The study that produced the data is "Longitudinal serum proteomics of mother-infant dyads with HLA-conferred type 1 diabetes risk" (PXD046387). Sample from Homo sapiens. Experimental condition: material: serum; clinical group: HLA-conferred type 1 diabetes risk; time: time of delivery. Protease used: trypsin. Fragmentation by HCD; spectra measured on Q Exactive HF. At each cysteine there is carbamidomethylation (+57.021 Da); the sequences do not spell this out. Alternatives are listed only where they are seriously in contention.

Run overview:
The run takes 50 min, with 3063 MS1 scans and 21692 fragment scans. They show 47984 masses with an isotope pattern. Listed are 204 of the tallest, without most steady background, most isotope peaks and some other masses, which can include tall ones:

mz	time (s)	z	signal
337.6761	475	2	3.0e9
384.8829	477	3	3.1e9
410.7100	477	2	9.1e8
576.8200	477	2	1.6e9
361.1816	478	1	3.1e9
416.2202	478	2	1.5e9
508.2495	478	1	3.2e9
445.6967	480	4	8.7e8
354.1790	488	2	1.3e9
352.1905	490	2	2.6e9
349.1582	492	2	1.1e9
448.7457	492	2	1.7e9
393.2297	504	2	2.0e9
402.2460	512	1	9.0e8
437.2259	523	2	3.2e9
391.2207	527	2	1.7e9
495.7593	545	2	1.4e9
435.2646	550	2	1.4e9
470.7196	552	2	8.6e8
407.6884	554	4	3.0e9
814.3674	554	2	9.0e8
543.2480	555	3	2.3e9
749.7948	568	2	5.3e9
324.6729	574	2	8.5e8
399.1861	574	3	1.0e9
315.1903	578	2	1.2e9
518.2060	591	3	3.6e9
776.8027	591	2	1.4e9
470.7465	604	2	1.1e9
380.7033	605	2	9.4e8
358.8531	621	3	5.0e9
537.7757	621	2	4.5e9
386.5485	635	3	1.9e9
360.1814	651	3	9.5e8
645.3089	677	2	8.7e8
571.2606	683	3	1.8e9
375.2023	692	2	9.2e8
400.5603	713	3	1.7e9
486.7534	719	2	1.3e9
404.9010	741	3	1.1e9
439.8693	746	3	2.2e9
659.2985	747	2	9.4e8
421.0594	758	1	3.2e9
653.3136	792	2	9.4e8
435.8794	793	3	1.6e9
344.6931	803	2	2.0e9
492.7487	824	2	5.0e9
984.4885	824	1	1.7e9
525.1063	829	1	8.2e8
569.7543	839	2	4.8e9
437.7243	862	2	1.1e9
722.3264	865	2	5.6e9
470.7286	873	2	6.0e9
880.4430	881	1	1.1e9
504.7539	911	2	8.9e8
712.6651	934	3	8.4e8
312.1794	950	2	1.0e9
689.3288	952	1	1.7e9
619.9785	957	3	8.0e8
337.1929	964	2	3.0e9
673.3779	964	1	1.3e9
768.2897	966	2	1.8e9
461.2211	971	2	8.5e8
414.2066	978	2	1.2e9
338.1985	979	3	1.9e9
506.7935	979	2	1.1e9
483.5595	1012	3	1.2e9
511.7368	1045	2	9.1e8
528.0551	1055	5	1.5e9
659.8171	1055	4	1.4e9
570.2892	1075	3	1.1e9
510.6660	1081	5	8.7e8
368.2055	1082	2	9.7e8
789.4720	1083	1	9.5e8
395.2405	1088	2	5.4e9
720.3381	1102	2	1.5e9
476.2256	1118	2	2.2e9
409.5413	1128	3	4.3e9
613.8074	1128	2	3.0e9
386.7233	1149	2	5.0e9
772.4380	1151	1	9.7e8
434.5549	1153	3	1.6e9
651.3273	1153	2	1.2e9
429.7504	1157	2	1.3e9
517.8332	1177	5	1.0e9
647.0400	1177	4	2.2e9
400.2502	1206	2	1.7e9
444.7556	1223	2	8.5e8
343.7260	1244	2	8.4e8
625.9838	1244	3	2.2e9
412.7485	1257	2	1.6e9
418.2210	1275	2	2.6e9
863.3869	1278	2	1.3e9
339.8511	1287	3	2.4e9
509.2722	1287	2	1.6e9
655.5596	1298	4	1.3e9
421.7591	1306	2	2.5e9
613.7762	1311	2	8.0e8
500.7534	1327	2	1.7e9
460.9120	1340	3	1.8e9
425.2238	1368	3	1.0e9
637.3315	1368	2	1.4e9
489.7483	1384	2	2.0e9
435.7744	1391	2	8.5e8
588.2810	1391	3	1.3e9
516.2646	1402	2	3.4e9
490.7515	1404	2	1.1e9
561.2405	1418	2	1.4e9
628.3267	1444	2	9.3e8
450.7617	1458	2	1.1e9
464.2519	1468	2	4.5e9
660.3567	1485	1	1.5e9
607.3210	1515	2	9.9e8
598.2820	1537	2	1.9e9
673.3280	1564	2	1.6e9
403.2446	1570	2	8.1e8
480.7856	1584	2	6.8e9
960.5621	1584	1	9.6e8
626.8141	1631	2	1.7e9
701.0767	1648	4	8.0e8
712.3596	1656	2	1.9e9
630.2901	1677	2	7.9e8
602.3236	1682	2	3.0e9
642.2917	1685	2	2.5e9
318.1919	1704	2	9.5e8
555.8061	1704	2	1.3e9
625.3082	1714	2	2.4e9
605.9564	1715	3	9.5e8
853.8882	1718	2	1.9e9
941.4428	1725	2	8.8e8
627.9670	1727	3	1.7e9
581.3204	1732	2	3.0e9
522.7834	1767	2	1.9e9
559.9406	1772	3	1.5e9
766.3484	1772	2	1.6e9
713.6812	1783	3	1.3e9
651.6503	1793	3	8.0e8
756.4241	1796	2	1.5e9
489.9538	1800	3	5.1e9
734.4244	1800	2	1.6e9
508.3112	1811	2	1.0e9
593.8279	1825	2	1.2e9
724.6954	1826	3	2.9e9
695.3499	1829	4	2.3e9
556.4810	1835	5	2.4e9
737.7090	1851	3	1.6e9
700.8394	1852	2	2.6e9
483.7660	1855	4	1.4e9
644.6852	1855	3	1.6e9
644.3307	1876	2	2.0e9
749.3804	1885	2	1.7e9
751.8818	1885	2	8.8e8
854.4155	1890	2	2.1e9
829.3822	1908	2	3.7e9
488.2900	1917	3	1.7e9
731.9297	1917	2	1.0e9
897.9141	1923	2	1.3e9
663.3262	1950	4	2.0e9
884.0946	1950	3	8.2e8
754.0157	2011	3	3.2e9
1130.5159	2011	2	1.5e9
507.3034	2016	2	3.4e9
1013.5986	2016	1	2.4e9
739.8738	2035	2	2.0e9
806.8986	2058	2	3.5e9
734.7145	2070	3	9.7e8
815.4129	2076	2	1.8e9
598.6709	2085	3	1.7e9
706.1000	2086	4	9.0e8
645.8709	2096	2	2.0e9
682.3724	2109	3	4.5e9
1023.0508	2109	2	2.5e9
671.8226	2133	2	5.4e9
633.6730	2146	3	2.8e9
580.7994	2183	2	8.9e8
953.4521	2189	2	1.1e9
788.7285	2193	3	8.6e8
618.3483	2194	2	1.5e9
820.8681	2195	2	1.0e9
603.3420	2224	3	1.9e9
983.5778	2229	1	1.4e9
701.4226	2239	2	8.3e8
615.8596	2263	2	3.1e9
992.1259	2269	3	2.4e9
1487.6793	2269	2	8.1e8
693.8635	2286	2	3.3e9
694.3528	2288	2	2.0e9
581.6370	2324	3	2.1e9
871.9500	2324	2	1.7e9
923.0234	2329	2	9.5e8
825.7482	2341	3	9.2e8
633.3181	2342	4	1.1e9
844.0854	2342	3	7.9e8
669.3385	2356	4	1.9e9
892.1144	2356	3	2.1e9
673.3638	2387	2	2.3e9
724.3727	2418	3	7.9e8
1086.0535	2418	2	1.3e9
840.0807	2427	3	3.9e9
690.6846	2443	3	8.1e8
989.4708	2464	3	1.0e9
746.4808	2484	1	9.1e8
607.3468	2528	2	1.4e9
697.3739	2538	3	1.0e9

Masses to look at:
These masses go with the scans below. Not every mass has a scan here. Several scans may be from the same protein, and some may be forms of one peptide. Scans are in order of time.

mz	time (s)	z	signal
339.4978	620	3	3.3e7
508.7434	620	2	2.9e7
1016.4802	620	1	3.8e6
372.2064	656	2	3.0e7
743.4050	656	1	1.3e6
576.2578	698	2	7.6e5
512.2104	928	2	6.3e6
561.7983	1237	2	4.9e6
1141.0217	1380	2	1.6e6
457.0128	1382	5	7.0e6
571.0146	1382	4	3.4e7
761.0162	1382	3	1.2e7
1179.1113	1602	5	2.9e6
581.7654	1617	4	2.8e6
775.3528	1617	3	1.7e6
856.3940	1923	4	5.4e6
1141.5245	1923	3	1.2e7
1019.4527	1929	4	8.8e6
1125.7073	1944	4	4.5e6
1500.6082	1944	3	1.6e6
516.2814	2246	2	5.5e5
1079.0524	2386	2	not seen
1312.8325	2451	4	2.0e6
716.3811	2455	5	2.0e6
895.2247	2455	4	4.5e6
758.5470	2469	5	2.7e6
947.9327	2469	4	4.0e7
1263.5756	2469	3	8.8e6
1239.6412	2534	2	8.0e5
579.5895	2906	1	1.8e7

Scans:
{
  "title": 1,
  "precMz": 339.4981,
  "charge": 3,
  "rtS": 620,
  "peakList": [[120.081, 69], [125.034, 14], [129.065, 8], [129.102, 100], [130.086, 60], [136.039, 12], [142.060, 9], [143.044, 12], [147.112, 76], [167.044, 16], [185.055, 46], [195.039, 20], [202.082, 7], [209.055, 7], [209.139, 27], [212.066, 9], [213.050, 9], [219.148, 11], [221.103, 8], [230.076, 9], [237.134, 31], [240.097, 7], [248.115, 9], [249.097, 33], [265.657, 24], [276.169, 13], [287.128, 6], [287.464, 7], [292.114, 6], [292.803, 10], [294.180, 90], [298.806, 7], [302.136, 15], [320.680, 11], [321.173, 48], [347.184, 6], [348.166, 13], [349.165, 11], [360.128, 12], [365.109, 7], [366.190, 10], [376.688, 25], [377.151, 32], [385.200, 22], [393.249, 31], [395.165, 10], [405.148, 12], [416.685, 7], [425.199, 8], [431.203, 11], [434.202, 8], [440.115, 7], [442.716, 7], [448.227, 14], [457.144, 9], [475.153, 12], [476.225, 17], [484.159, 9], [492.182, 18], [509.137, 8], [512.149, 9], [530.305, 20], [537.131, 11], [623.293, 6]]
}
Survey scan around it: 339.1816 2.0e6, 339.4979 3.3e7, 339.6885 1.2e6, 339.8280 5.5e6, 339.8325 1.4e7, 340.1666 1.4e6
Potential peptides:
- DNEQHVFK | 0.99
From: Complement factor B (CFB, P00751)
Ions assigned:
129.10 → y1-H2O
294.18 → y2
147.11 → y1
120.08 → F immonium
130.09 → y1-NH3
321.17 → y5-NH3++
393.25 → y3
265.66 → y4++
385.20 → y6-H2O++
530.31 → y4
276.17 → y2-H2O
395.17 → int EQH
212.07 → b2-H2O
213.05 → b2-NH3
230.08 → b2
202.08 → a2
442.72 → y7-NH3++

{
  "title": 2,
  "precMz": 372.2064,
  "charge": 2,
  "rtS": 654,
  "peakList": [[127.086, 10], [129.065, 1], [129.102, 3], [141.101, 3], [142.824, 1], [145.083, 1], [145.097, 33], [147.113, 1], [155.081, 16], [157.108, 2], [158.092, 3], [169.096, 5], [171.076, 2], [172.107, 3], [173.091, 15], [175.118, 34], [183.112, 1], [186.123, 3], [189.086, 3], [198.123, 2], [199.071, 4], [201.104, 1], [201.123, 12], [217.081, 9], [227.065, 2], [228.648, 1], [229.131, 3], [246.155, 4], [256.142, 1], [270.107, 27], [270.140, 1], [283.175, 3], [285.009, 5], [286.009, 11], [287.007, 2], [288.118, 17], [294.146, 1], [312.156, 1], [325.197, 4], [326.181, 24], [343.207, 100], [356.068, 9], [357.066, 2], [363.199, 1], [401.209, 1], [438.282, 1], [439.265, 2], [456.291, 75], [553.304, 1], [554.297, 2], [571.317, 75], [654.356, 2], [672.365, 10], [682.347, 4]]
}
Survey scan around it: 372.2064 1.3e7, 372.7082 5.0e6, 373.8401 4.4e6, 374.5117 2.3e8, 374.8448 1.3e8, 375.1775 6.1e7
Potential peptides:
- ATS(fo)IPAR | 0.90
From: Probable non-functional immunoglobulin kappa variable 3-7 (IGKV3-7, A0A075B6H7)
Ions assigned:
343.21 → y3
571.32 → y5
456.29 → y4
175.12 → y1
145.10 → a2
270.11 → b3-H2O
326.18 → y3-NH3
288.12 → b3
155.08 → b2-H2O
173.09 → b2
672.37 → y6
217.08 → int TS(fo)
169.10 → int PA
199.07 → int TS(fo)-H2O
325.20 → y3-H2O
246.16 → y2
229.13 → y2-NH3
189.09 → int TS(fo)-CO
158.09 → y1-NH3
141.10 → int PA-CO
439.27 → y4-NH3
654.36 → y6-H2O
157.11 → y1-H2O
438.28 → y4-H2O
553.30 → y5-H2O
363.20 → precursor-H2O++
228.65 → y4++

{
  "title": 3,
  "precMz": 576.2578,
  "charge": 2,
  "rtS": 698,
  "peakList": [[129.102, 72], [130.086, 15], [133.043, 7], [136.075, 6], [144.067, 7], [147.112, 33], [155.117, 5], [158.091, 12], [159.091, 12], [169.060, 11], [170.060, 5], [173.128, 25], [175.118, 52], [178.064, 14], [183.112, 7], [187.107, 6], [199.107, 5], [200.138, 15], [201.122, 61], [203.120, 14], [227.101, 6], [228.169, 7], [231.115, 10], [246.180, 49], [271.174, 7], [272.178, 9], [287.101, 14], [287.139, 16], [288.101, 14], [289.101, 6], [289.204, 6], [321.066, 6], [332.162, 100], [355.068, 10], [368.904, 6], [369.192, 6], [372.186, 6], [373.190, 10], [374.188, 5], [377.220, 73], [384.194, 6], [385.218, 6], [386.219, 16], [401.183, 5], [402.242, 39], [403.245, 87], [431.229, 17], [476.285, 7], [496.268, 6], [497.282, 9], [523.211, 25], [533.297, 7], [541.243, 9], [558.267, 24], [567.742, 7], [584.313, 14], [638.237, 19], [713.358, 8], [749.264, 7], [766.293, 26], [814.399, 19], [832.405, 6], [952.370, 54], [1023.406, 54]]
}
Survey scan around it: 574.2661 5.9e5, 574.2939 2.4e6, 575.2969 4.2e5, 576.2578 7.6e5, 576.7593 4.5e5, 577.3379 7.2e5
Potential peptides:
- KAWQDCGMR | 0.99
From: Fetuin-B (FETUB, Q9UGM5)
Ions assigned:
1023.41 → y8
952.37 → y7
175.12 → y1
766.29 → y6
523.21 → y4
638.24 → y5
386.22 → b3
200.14 → b2
158.09 → y1-NH3
159.09 → W immonium
749.26 → y6-NH3
567.74 → precursor-NH3++
133.04 → C(cam) immonium
183.11 → b2-NH3
496.27 → b4-H2O
369.19 → b3-NH3

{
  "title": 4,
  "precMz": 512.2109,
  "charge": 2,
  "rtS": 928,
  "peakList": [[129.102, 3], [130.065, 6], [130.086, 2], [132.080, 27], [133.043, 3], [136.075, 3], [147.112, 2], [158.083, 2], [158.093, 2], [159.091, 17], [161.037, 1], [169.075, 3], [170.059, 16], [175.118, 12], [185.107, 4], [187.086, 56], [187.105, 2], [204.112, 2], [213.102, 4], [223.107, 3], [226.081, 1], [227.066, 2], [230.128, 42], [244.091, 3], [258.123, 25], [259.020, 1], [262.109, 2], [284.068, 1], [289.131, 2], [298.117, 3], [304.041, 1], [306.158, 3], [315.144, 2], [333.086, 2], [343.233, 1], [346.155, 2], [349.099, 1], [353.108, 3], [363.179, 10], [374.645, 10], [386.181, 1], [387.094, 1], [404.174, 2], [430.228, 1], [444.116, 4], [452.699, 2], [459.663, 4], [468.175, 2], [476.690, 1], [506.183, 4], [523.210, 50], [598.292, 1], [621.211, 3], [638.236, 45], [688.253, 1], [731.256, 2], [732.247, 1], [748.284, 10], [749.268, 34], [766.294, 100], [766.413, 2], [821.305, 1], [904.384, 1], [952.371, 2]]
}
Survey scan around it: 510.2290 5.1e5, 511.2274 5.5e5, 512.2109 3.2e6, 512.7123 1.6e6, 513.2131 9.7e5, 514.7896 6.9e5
Relative to scan 3, this peptide measures about 128.09 Da lighter. Shared peaks include that scan's y1, y4, y5, y6 and y7. Moved by the same mass: that scan's b3 to 258.12 (b2 here).
Potential peptides:
- AWQDCGMR | 0.99
From: Fetuin-B (FETUB, Q9UGM5)
Ions assigned:
766.29 → y6
523.21 → y4
638.24 → y5
230.13 → a2
749.27 → y6-NH3
258.12 → b2
159.09 → W immonium
175.12 → y1
363.18 → y3
748.28 → y6-H2O
374.65 → y6-H2O++
506.18 → y4-NH3
306.16 → y2
621.21 → y5-NH3
133.04 → C(cam) immonium
244.09 → int QD
346.16 → y3-NH3
262.11 → y4++
289.13 → y2-NH3
952.37 → y7
333.09 → int DCG
315.14 → int WQ
158.09 → y1-NH3
468.18 → y7-NH3++
349.10 → int CGM
386.18 → b3
476.69 → y7++

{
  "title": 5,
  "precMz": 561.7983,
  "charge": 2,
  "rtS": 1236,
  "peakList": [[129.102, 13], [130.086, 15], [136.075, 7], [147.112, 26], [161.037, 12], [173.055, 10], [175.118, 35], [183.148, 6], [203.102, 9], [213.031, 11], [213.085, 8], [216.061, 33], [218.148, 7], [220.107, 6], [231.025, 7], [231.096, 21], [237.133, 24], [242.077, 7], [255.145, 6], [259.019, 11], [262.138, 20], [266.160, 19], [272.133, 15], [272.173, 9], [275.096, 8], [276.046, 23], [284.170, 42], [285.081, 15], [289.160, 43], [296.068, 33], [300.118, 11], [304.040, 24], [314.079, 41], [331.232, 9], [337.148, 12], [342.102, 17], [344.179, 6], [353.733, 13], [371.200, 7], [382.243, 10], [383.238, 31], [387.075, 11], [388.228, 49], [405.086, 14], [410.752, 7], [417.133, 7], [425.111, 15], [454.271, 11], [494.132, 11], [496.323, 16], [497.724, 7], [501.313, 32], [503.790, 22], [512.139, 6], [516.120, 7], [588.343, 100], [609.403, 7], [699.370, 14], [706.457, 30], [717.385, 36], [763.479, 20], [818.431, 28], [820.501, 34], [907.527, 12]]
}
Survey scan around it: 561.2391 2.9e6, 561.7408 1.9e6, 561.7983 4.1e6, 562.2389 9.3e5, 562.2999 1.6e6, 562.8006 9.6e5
Potential peptides:
- (carb)-GDSGGPLIVHK | 0.85
From: Complement factor B (CFB, P00751)
Ions assigned:
284.17 → y2
820.50 → y8
216.06 → b2
383.24 → y3
706.46 → y6
147.11 → y1
763.48 → y7
266.16 → y2-H2O
342.10 → b4-H2O
496.32 → y4
285.08 → b3-H2O
130.09 → y1-NH3
129.10 → y1-H2O
353.73 → y6++
907.53 → y9
454.27 → y9++
382.24 → y7++
275.10 → a3
417.13 → b5
609.40 → y5
410.75 → y8++

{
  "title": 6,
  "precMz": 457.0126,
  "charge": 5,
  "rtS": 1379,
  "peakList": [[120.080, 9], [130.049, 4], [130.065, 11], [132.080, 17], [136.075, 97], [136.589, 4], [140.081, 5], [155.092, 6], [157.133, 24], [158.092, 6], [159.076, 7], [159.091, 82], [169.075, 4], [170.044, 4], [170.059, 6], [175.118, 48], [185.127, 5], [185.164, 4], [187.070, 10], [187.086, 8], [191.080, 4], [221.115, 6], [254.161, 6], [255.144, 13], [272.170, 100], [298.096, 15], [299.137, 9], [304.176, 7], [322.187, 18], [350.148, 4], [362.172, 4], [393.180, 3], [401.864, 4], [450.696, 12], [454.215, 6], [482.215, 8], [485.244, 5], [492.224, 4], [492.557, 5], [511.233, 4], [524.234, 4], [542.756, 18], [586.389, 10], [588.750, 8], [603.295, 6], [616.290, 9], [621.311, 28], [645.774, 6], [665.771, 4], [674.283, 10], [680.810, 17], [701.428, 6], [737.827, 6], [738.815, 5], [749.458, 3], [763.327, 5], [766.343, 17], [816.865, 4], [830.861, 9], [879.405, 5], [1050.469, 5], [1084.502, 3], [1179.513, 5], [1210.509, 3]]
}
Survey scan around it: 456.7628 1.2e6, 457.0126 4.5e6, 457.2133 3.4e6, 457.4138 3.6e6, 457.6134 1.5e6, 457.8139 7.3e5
Potential peptides:
- AIHCPRPHDFENGEYWPR | 0.99
From: Complement factor B (CFB, P00751)
Ions assigned:
272.17 → y2
136.08 → Y immonium
159.09 → W immonium
175.12 → y1
621.31 → y4
157.13 → a2
542.76 → b9++
322.19 → b3
680.81 → b11++
766.34 → b13++
298.10 → int HC
255.14 → y2-NH3
187.07 → int GE
830.86 → b14++
616.29 → b10++
120.08 → F immonium
482.22 → b4
304.18 → b3-H2O
159.08 → int GE-CO
158.09 → y1-NH3
454.22 → b11+++
737.83 → b12++
254.16 → y2-H2O
221.12 → y3-NH3++
603.30 → int PRPHD
485.24 → b8++
185.13 → b2
492.56 → b12+++ M+1
1179.51 → y9-H2O
492.22 → b12+++
350.15 → int YW
511.23 → b13+++
362.17 → b9+++
136.59 → y2++
1084.50 → b9

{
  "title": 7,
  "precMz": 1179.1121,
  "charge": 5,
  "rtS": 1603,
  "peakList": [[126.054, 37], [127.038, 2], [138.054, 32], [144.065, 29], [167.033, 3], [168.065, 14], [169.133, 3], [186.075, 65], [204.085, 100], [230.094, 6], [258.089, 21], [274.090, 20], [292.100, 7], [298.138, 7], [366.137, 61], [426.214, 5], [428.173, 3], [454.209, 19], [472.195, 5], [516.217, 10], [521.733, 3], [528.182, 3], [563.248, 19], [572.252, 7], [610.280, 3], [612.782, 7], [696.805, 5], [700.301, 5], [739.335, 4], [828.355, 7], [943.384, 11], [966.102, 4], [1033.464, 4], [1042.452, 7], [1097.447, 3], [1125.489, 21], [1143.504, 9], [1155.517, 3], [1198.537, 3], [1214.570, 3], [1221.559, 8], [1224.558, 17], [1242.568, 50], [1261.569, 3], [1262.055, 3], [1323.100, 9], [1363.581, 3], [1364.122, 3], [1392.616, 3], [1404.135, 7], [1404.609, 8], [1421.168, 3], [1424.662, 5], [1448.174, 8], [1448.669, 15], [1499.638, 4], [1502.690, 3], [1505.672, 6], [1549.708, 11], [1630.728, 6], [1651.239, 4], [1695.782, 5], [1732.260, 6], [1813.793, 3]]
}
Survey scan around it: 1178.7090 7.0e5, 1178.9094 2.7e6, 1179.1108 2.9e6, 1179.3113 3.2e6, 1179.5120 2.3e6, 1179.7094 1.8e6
Potential peptides: none found

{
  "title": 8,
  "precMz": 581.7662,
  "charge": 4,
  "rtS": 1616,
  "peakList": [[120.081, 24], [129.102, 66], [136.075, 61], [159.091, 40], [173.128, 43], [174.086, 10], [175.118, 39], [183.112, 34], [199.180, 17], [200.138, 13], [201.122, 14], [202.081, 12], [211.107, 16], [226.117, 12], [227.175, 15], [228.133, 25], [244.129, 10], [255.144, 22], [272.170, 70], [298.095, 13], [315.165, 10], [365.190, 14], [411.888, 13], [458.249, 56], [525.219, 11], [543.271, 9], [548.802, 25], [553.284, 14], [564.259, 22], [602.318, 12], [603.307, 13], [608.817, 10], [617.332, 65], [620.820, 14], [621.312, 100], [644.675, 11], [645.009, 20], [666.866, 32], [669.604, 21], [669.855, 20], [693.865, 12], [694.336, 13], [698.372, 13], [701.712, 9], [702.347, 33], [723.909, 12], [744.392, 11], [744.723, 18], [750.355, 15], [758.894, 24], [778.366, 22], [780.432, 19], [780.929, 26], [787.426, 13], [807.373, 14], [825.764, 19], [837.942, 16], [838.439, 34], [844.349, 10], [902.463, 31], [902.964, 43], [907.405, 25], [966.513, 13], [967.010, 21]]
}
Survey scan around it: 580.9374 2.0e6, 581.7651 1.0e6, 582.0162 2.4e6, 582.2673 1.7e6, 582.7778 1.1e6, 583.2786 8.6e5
Compared with scan 6, this peptide measures about 43.01 Da heavier. Shared peaks include scan 6's y1, y2 and y4. Moved by the same mass, divided by the ion's charge: that scan's b2 to 228.13, b3 to 365.19, b4 to 525.22, b9++ to 564.26.
Potential peptides:
- (carb)-AIHCPRPHDFENGEYWPR | 0.90
From: Complement factor B (CFB, P00751)
Ions assigned:
621.31 → y4
272.17 → y2
136.08 → Y immonium
458.25 → y3
159.09 → W immonium
175.12 → y1
228.13 → b2
120.08 → F immonium
564.26 → b9++
255.14 → y2-NH3
750.36 → y5
365.19 → b3
807.37 → y6
200.14 → a2
525.22 → b4

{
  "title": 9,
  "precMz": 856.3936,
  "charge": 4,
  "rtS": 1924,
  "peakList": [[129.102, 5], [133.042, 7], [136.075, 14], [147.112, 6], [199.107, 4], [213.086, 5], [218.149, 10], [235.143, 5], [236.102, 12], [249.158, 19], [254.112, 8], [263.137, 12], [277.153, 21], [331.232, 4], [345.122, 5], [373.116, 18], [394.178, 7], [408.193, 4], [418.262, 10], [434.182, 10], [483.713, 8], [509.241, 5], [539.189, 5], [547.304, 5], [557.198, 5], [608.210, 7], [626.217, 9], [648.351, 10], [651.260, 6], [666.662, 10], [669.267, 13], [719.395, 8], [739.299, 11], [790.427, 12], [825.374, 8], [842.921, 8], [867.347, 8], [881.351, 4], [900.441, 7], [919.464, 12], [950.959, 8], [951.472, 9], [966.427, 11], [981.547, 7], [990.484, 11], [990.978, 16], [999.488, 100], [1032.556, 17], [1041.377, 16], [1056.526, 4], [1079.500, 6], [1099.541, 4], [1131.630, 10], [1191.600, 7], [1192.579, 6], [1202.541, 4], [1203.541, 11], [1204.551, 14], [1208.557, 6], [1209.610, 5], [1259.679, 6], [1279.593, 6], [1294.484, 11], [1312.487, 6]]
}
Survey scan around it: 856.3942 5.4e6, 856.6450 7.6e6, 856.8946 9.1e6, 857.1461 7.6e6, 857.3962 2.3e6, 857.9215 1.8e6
Potential peptides:
- IYMTCPDCPSSIPTDSSNHQVLEAATESLAK | 0.99
From: Fetuin-B (FETUB, Q9UGM5)
Ions assigned:
999.49 → y19++
277.15 → b2
249.16 → a2
373.12 → int CPD
1032.56 → y10
990.98 → y19-NH3++
1041.38 → b8
136.08 → Y immonium
669.27 → b5
919.46 → y9
790.43 → y8
1294.48 → b11-H2O
990.48 → y19-H2O++
1131.63 → y11
418.26 → y4
648.35 → y6
218.15 → y2
666.66 → y19+++
842.92 → y16++
950.96 → y18++
719.40 → y7
1191.60 → y23++
133.04 → C(cam) immonium
900.44 → y17++
147.11 → y1
1312.49 → b11
1259.68 → y12
651.26 → b5-H2O
345.12 → int CPS
509.24 → b4
213.09 → int PD
129.10 → y1-H2O
547.30 → y5
557.20 → int PDCPS
881.35 → b7
1099.54 → y21++
331.23 → y3
408.19 → b3
199.11 → int PT

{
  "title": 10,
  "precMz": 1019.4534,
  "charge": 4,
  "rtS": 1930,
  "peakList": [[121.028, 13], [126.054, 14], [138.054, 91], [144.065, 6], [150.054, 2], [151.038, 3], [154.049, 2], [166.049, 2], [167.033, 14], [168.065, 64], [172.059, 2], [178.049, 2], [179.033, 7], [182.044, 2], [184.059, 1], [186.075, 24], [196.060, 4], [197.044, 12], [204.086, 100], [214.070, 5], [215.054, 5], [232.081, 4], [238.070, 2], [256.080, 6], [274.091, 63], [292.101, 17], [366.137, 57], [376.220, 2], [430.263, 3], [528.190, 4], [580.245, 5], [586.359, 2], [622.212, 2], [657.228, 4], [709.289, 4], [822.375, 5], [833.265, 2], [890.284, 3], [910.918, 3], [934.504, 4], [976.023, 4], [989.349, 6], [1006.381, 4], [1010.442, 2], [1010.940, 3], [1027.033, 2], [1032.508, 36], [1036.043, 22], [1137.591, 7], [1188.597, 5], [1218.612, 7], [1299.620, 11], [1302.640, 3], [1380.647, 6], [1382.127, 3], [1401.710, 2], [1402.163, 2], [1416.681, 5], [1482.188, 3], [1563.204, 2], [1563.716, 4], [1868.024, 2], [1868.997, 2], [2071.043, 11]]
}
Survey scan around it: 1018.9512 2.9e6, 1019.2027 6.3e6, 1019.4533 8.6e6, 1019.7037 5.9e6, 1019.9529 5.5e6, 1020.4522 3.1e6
Potential peptides:
- VLYLAAYN(HexNAc4Hex5NeuAc2)CTLRPVSK picked at isotope +2 | 0.90
From: Fetuin-B (FETUB, Q9UGM5)
Ions assigned:
204.09 → oxonium HexNAc
138.05 → oxonium HexNAc fragment
168.07 → oxonium HexNAc-2H2O
274.09 → oxonium NeuAc-H2O
366.14 → oxonium HexHexNAc
186.08 → oxonium HexNAc-H2O
1036.04 → Y1++
292.10 → oxonium NeuAc
1299.62 → Y4++
1218.61 → Y3++
1137.59 → Y2++
1380.65 → Y5++
144.07 → oxonium HexNAc fragment
528.19 → oxonium Hex2HexNAc
934.50 → Y0++
657.23 → oxonium HexHexNAcNeuAc
430.26 → y4
1868.02 → Y0
586.36 → y5
376.22 → b3

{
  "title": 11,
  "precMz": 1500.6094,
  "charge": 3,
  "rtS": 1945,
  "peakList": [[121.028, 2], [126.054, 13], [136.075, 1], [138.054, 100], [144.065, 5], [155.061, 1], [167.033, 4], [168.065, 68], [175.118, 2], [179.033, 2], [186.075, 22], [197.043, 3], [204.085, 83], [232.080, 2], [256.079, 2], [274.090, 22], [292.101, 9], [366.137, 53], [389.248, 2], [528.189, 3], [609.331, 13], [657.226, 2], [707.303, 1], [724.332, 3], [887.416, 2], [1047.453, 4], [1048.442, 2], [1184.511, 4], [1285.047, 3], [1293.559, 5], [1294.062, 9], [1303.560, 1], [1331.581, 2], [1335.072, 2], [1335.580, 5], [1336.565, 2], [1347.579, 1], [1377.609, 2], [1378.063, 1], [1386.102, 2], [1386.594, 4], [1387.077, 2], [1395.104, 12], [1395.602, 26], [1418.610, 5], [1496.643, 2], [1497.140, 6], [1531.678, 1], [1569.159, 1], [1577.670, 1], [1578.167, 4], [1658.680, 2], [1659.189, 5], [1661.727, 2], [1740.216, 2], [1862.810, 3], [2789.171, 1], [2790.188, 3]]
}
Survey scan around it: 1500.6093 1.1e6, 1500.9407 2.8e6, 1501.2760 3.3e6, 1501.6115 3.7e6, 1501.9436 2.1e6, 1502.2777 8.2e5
Potential peptides:
- SPYYN(HexNAc4Hex5NeuAc1)VSDEISFHCYDGYTLR | 0.90
From: Complement factor B (CFB, P00751)
Ions assigned:
138.05 → oxonium HexNAc fragment
204.09 → oxonium HexNAc
168.07 → oxonium HexNAc-2H2O
366.14 → oxonium HexHexNAc
1395.60 → Y1++ M+1
186.08 → oxonium HexNAc-H2O
274.09 → oxonium NeuAc-H2O
609.33 → y5
1395.10 → Y1++
1294.06 → Y0++ M+1
292.10 → oxonium NeuAc
1497.14 → Y2++ M+1
144.07 → oxonium HexNAc fragment
1293.56 → Y0++
1659.19 → Y4++ M+1
1418.61 → y11
1184.51 → y9
1578.17 → Y3++ M+1
1047.45 → y8
528.19 → oxonium Hex2HexNAc
2790.19 → Y1 M+1
724.33 → b6
1862.81 → y15
1496.64 → Y2++
175.12 → y1
1331.58 → y10
1658.68 → Y4++
657.23 → oxonium HexHexNAcNeuAc
389.25 → y3
887.42 → y7
1577.67 → Y3++
1531.68 → y12
2789.17 → Y1
707.30 → b6-NH3
136.08 → Y immonium

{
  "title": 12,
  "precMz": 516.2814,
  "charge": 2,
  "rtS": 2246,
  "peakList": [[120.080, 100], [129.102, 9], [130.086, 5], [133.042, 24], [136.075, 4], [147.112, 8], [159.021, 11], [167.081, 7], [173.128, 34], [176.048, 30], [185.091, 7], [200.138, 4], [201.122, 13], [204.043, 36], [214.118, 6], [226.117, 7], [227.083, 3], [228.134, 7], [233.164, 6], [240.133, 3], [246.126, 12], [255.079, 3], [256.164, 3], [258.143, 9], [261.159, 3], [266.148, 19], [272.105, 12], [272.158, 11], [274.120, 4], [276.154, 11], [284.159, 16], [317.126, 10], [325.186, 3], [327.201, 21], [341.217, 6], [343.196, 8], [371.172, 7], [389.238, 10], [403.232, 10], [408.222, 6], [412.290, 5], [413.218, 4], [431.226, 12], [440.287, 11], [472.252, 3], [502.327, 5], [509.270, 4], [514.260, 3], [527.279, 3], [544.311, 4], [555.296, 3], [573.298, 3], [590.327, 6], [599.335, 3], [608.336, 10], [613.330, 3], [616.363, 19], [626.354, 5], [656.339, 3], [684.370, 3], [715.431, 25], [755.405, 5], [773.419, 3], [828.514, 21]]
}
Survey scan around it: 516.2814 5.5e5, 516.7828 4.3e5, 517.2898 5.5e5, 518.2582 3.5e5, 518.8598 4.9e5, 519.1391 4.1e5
Potential peptides:
- (carb)-CLVNLIEK | 0.90
From: Complement factor B (CFB, P00751)
Ions assigned:
204.04 → b1
176.05 → a1
715.43 → y6
133.04 → C(cam) immonium
828.51 → y7
327.20 → int LVN
616.36 → y5
440.29 → int LVNL
276.15 → y2
317.13 → b2
389.24 → y3
258.14 → y2-H2O
129.10 → y1-H2O
147.11 → y1
341.22 → int NLI
130.09 → y1-NH3
599.34 → y5-NH3

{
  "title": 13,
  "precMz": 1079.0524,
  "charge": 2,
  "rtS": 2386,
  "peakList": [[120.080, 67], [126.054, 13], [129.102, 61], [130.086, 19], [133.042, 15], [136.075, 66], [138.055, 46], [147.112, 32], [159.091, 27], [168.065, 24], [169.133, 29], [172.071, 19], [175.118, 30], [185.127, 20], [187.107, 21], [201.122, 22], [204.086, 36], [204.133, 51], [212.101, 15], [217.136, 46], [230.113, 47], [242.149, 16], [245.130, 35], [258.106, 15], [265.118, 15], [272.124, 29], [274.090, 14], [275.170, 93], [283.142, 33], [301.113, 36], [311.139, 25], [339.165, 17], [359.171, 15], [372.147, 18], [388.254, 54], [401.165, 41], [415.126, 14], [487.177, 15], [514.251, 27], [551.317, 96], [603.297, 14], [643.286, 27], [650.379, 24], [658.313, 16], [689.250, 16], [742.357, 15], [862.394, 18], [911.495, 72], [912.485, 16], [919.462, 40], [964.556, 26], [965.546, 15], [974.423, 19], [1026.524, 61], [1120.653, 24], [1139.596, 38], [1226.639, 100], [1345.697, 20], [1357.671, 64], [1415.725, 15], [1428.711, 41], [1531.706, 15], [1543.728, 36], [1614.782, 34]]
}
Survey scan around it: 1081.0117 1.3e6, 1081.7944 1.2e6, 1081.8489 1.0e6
Potential peptides:
- (carb)-DLEIEVVLFHPNYNINGK | 0.40
From: Complement factor B (CFB, P00751), if the peptide is right
Ions assigned:
120.08 → F immonium
136.08 → Y immonium
129.10 → y1-H2O
204.13 → y2
401.17 → b3
919.46 → y8
147.11 → y1
272.12 → b2
514.25 → b4
643.29 → b5
187.11 → y2-NH3
130.09 → y1-NH3
742.36 → b6
1415.73 → y12

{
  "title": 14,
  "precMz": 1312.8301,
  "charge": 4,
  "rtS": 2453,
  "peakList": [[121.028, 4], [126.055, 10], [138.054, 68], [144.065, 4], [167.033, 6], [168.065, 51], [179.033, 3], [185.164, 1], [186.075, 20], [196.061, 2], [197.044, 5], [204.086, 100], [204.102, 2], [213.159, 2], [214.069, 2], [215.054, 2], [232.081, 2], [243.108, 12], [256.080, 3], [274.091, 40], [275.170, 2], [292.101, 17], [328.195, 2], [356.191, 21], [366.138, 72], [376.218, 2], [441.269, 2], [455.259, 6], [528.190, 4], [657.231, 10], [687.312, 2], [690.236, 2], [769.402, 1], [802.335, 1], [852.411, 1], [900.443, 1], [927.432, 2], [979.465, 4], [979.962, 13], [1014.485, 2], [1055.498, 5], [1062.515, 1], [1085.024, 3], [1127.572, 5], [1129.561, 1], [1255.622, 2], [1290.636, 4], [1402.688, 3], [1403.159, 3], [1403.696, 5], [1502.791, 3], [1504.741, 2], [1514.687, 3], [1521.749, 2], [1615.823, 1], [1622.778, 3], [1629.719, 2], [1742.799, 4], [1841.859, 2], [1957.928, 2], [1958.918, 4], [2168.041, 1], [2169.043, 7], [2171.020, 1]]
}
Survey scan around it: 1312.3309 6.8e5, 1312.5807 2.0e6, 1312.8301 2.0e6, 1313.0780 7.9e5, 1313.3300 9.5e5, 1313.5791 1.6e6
Potential peptides: unassigned

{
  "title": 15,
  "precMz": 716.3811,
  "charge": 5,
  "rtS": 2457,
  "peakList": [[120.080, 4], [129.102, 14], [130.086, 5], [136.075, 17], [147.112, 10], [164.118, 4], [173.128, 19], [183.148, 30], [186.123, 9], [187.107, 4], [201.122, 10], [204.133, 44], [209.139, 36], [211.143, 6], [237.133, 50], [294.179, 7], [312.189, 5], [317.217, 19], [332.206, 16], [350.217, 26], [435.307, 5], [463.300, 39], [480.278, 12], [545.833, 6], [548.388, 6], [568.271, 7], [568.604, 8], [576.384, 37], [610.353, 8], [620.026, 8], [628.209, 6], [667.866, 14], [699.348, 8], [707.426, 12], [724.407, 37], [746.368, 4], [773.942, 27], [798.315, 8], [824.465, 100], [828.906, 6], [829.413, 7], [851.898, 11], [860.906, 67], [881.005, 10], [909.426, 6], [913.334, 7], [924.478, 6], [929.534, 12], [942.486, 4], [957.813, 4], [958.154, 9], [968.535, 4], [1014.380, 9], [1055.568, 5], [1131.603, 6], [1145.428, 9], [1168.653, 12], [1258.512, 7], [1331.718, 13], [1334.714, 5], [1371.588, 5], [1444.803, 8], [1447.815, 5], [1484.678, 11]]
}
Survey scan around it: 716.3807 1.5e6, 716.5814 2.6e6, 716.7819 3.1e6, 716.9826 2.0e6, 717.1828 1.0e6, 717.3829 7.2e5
Potential peptides:
- HVIILMTDGLHNM(ox)GGDPITVIDEIRDLLYIGK | 0.95
From: Complement factor B (CFB, P00751)
Ions assigned:
824.47 → y14++
860.91 → b16++
237.13 → b2
204.13 → y2
463.30 → b4
724.41 → y12++
576.38 → b5
209.14 → a2
183.15 → int PI-CO
773.94 → y13++
350.22 → b3
173.13 → int TV-CO
317.22 → y3
136.08 → Y immonium
332.21 → b3-H2O
667.87 → y11++
129.10 → y1-H2O
929.53 → y16++
480.28 → y4
707.43 → b6
851.90 → b16-H2O++
881.01 → y15++
147.11 → y1
201.12 → int TV
958.15 → y26+++ M+1
186.12 → y2-H2O
620.03 → y16+++
610.35 → y10++
294.18 → int PIT-H2O
211.14 → int PI
909.43 → b17++
545.83 → y9++
548.39 → a5
130.09 → y1-NH3
312.19 → int PIT
1334.71 → y11
1447.82 → y12
435.31 → a4
746.37 → b13++
187.11 → y2-NH3
957.81 → y26+++

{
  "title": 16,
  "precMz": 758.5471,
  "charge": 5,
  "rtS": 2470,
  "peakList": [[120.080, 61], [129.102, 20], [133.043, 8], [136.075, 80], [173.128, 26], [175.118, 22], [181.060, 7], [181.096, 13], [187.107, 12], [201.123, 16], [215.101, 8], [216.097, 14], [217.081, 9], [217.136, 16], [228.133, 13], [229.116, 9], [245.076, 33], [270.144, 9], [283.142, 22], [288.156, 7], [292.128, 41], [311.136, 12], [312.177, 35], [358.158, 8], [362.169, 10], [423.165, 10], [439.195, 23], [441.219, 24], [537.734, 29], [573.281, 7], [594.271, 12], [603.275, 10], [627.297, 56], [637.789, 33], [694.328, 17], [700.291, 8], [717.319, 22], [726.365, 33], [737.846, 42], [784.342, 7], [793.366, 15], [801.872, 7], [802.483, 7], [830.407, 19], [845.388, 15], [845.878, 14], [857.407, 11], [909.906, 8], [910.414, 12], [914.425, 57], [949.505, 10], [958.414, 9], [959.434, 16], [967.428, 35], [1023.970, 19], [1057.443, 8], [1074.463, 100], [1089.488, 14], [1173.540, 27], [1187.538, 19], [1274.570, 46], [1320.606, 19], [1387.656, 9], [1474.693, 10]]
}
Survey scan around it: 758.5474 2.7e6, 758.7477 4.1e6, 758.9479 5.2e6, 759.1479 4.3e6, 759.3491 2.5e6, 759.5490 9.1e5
Potential peptides:
- VKDMENLEDVFYQMIDESQSLSLCGMVWEHR | 0.98
From: Complement factor B (CFB, P00751)
Ions assigned:
1074.46 → b9
136.08 → Y immonium
120.08 → F immonium
914.43 → y7
627.30 → y4
1274.57 → y10
737.85 → y12++
292.13 → int YQ
312.18 → y2
967.43 → y16++
245.08 → int ED
637.79 → y10++
726.37 → y5
537.73 → b9++
1173.54 → b10
173.13 → int SL-CO
441.22 → y3
439.20 → int FYQ
717.32 → b6
175.12 → y1
283.14 → int FY-CO
1320.61 → b11
1187.54 → y9
1023.97 → y17++
830.41 → b7
694.33 → y11++
201.12 → int SL
959.43 → b8
793.37 → y13-NH3++
845.39 → y14++
1089.49 → y18++
216.10 → int SQ
228.13 → int NL
187.11 → int DV-CO
594.27 → y9++
311.14 → int FY
910.41 → y15++ M+1
857.41 → y6
362.17 → int DVF
423.17 → int YQM
603.28 → b5
1474.69 → y12
217.08 → int ES
958.41 → y16-H2O++
229.12 → int ID
270.14 → int SLS-H2O
1387.66 → y11
700.29 → b6-NH3
358.16 → int LED
1057.44 → b9-NH3
215.10 → int DV
909.91 → y15++
133.04 → C(cam) immonium
801.87 → y13++
288.16 → int SLS

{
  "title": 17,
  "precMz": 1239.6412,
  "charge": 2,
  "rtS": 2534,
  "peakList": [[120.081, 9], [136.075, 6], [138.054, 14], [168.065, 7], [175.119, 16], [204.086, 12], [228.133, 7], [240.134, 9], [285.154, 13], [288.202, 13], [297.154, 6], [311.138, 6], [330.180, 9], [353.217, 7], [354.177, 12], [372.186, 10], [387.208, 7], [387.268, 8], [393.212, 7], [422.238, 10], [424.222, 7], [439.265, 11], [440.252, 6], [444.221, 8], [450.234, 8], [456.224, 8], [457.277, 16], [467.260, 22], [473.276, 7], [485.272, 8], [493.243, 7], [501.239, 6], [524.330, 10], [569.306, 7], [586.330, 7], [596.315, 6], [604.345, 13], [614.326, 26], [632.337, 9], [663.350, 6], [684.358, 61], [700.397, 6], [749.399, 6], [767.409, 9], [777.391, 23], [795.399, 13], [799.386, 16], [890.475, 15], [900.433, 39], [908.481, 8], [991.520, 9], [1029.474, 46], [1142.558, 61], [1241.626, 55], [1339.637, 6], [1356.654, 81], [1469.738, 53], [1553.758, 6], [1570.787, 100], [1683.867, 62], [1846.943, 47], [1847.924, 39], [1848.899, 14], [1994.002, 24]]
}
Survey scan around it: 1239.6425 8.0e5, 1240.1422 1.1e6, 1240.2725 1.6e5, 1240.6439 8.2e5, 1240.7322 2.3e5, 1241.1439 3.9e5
Potential peptides:
- GGLGSLFYLTLDVLETDCHVLR | 0.99
From: Fetuin-B (FETUB, Q9UGM5)
Ions assigned:
1570.79 → y13
1356.65 → y11
1683.87 → y14
684.36 → y5
1142.56 → y9
1241.63 → y10
1469.74 → y12
1846.94 → y15
1029.47 → y8
900.43 → y7
614.33 → b7-H2O
1994.00 → y16
777.39 → b8-H2O
467.26 → b6-H2O
457.28 → a6
799.39 → y6
175.12 → y1
890.48 → b9-H2O
604.35 → a7
285.15 → b4
795.40 → b8
288.20 → y2
354.18 → b5-H2O
372.19 → b5
524.33 → y4
120.08 → F immonium
632.34 → b7
991.52 → b10-H2O
767.41 → a8
485.27 → b6
387.27 → y3
908.48 → b9
424.22 → int LFY
228.13 → b3
136.08 → Y immonium
311.14 → int FY
1553.76 → y13-NH3
1339.64 → y11-NH3

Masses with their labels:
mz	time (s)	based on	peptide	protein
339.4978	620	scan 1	DNEQHVFK	CFB
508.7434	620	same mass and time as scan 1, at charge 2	DNEQHVFK	CFB
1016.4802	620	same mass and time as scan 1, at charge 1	DNEQHVFK	CFB
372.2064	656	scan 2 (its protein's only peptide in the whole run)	ATS(fo)IPAR	IGKV3-7 (rests on one peptide)
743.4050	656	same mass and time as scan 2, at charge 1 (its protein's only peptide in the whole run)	ATS(fo)IPAR	IGKV3-7 (rests on one peptide)
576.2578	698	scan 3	KAWQDCGMR	FETUB
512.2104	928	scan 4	AWQDCGMR	FETUB
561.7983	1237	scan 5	(carb)-GDSGGPLIVHK	CFB
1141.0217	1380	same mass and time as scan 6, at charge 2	AIHCPRPHDFENGEYWPR	CFB
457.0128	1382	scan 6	AIHCPRPHDFENGEYWPR	CFB
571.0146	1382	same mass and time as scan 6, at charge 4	AIHCPRPHDFENGEYWPR	CFB
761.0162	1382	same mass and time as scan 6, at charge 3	AIHCPRPHDFENGEYWPR	CFB
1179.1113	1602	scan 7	unassigned	-
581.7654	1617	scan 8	(carb)-AIHCPRPHDFENGEYWPR	CFB
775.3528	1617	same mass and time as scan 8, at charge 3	(carb)-AIHCPRPHDFENGEYWPR	CFB
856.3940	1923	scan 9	IYMTCPDCPSSIPTDSSNHQVLEAATESLAK	FETUB
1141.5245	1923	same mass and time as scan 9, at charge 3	IYMTCPDCPSSIPTDSSNHQVLEAATESLAK	FETUB
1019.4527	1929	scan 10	VLYLAAYN(HexNAc4Hex5NeuAc2)CTLRPVSK picked at isotope +2	FETUB
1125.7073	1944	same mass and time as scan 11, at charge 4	SPYYN(HexNAc4Hex5NeuAc1)VSDEISFHCYDGYTLR	CFB
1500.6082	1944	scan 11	SPYYN(HexNAc4Hex5NeuAc1)VSDEISFHCYDGYTLR	CFB
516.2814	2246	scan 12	(carb)-CLVNLIEK	CFB
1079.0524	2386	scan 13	(carb)-DLEIEVVLFHPNYNINGK (only a guess)	CFB, if the peptide is right
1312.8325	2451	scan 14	unassigned	-
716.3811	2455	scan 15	HVIILMTDGLHNM(ox)GGDPITVIDEIRDLLYIGK	CFB
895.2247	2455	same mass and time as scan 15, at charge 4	HVIILMTDGLHNM(ox)GGDPITVIDEIRDLLYIGK	CFB
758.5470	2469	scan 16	VKDMENLEDVFYQMIDESQSLSLCGMVWEHR	CFB
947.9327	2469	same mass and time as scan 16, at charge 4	VKDMENLEDVFYQMIDESQSLSLCGMVWEHR	CFB
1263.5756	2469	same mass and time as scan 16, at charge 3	VKDMENLEDVFYQMIDESQSLSLCGMVWEHR	CFB
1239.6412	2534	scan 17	GGLGSLFYLTLDVLETDCHVLR	FETUB
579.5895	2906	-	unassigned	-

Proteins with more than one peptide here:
- Scans 1, 5, 6, 8, 11, 12, 15 and 16: 7 peptides of Complement factor B (CFB, P00751). These scans cover residues 100-138, 292-299, 382-413, 447-485 and 697-707 of its 764 residues. Scan 13 may belong here too.
- Scans 3, 4, 9, 10 and 17: 5 peptides of Fetuin-B (FETUB, Q9UGM5). These scans cover residues 76-97, 99-107, 129-144 and 147-177 of its 382 residues.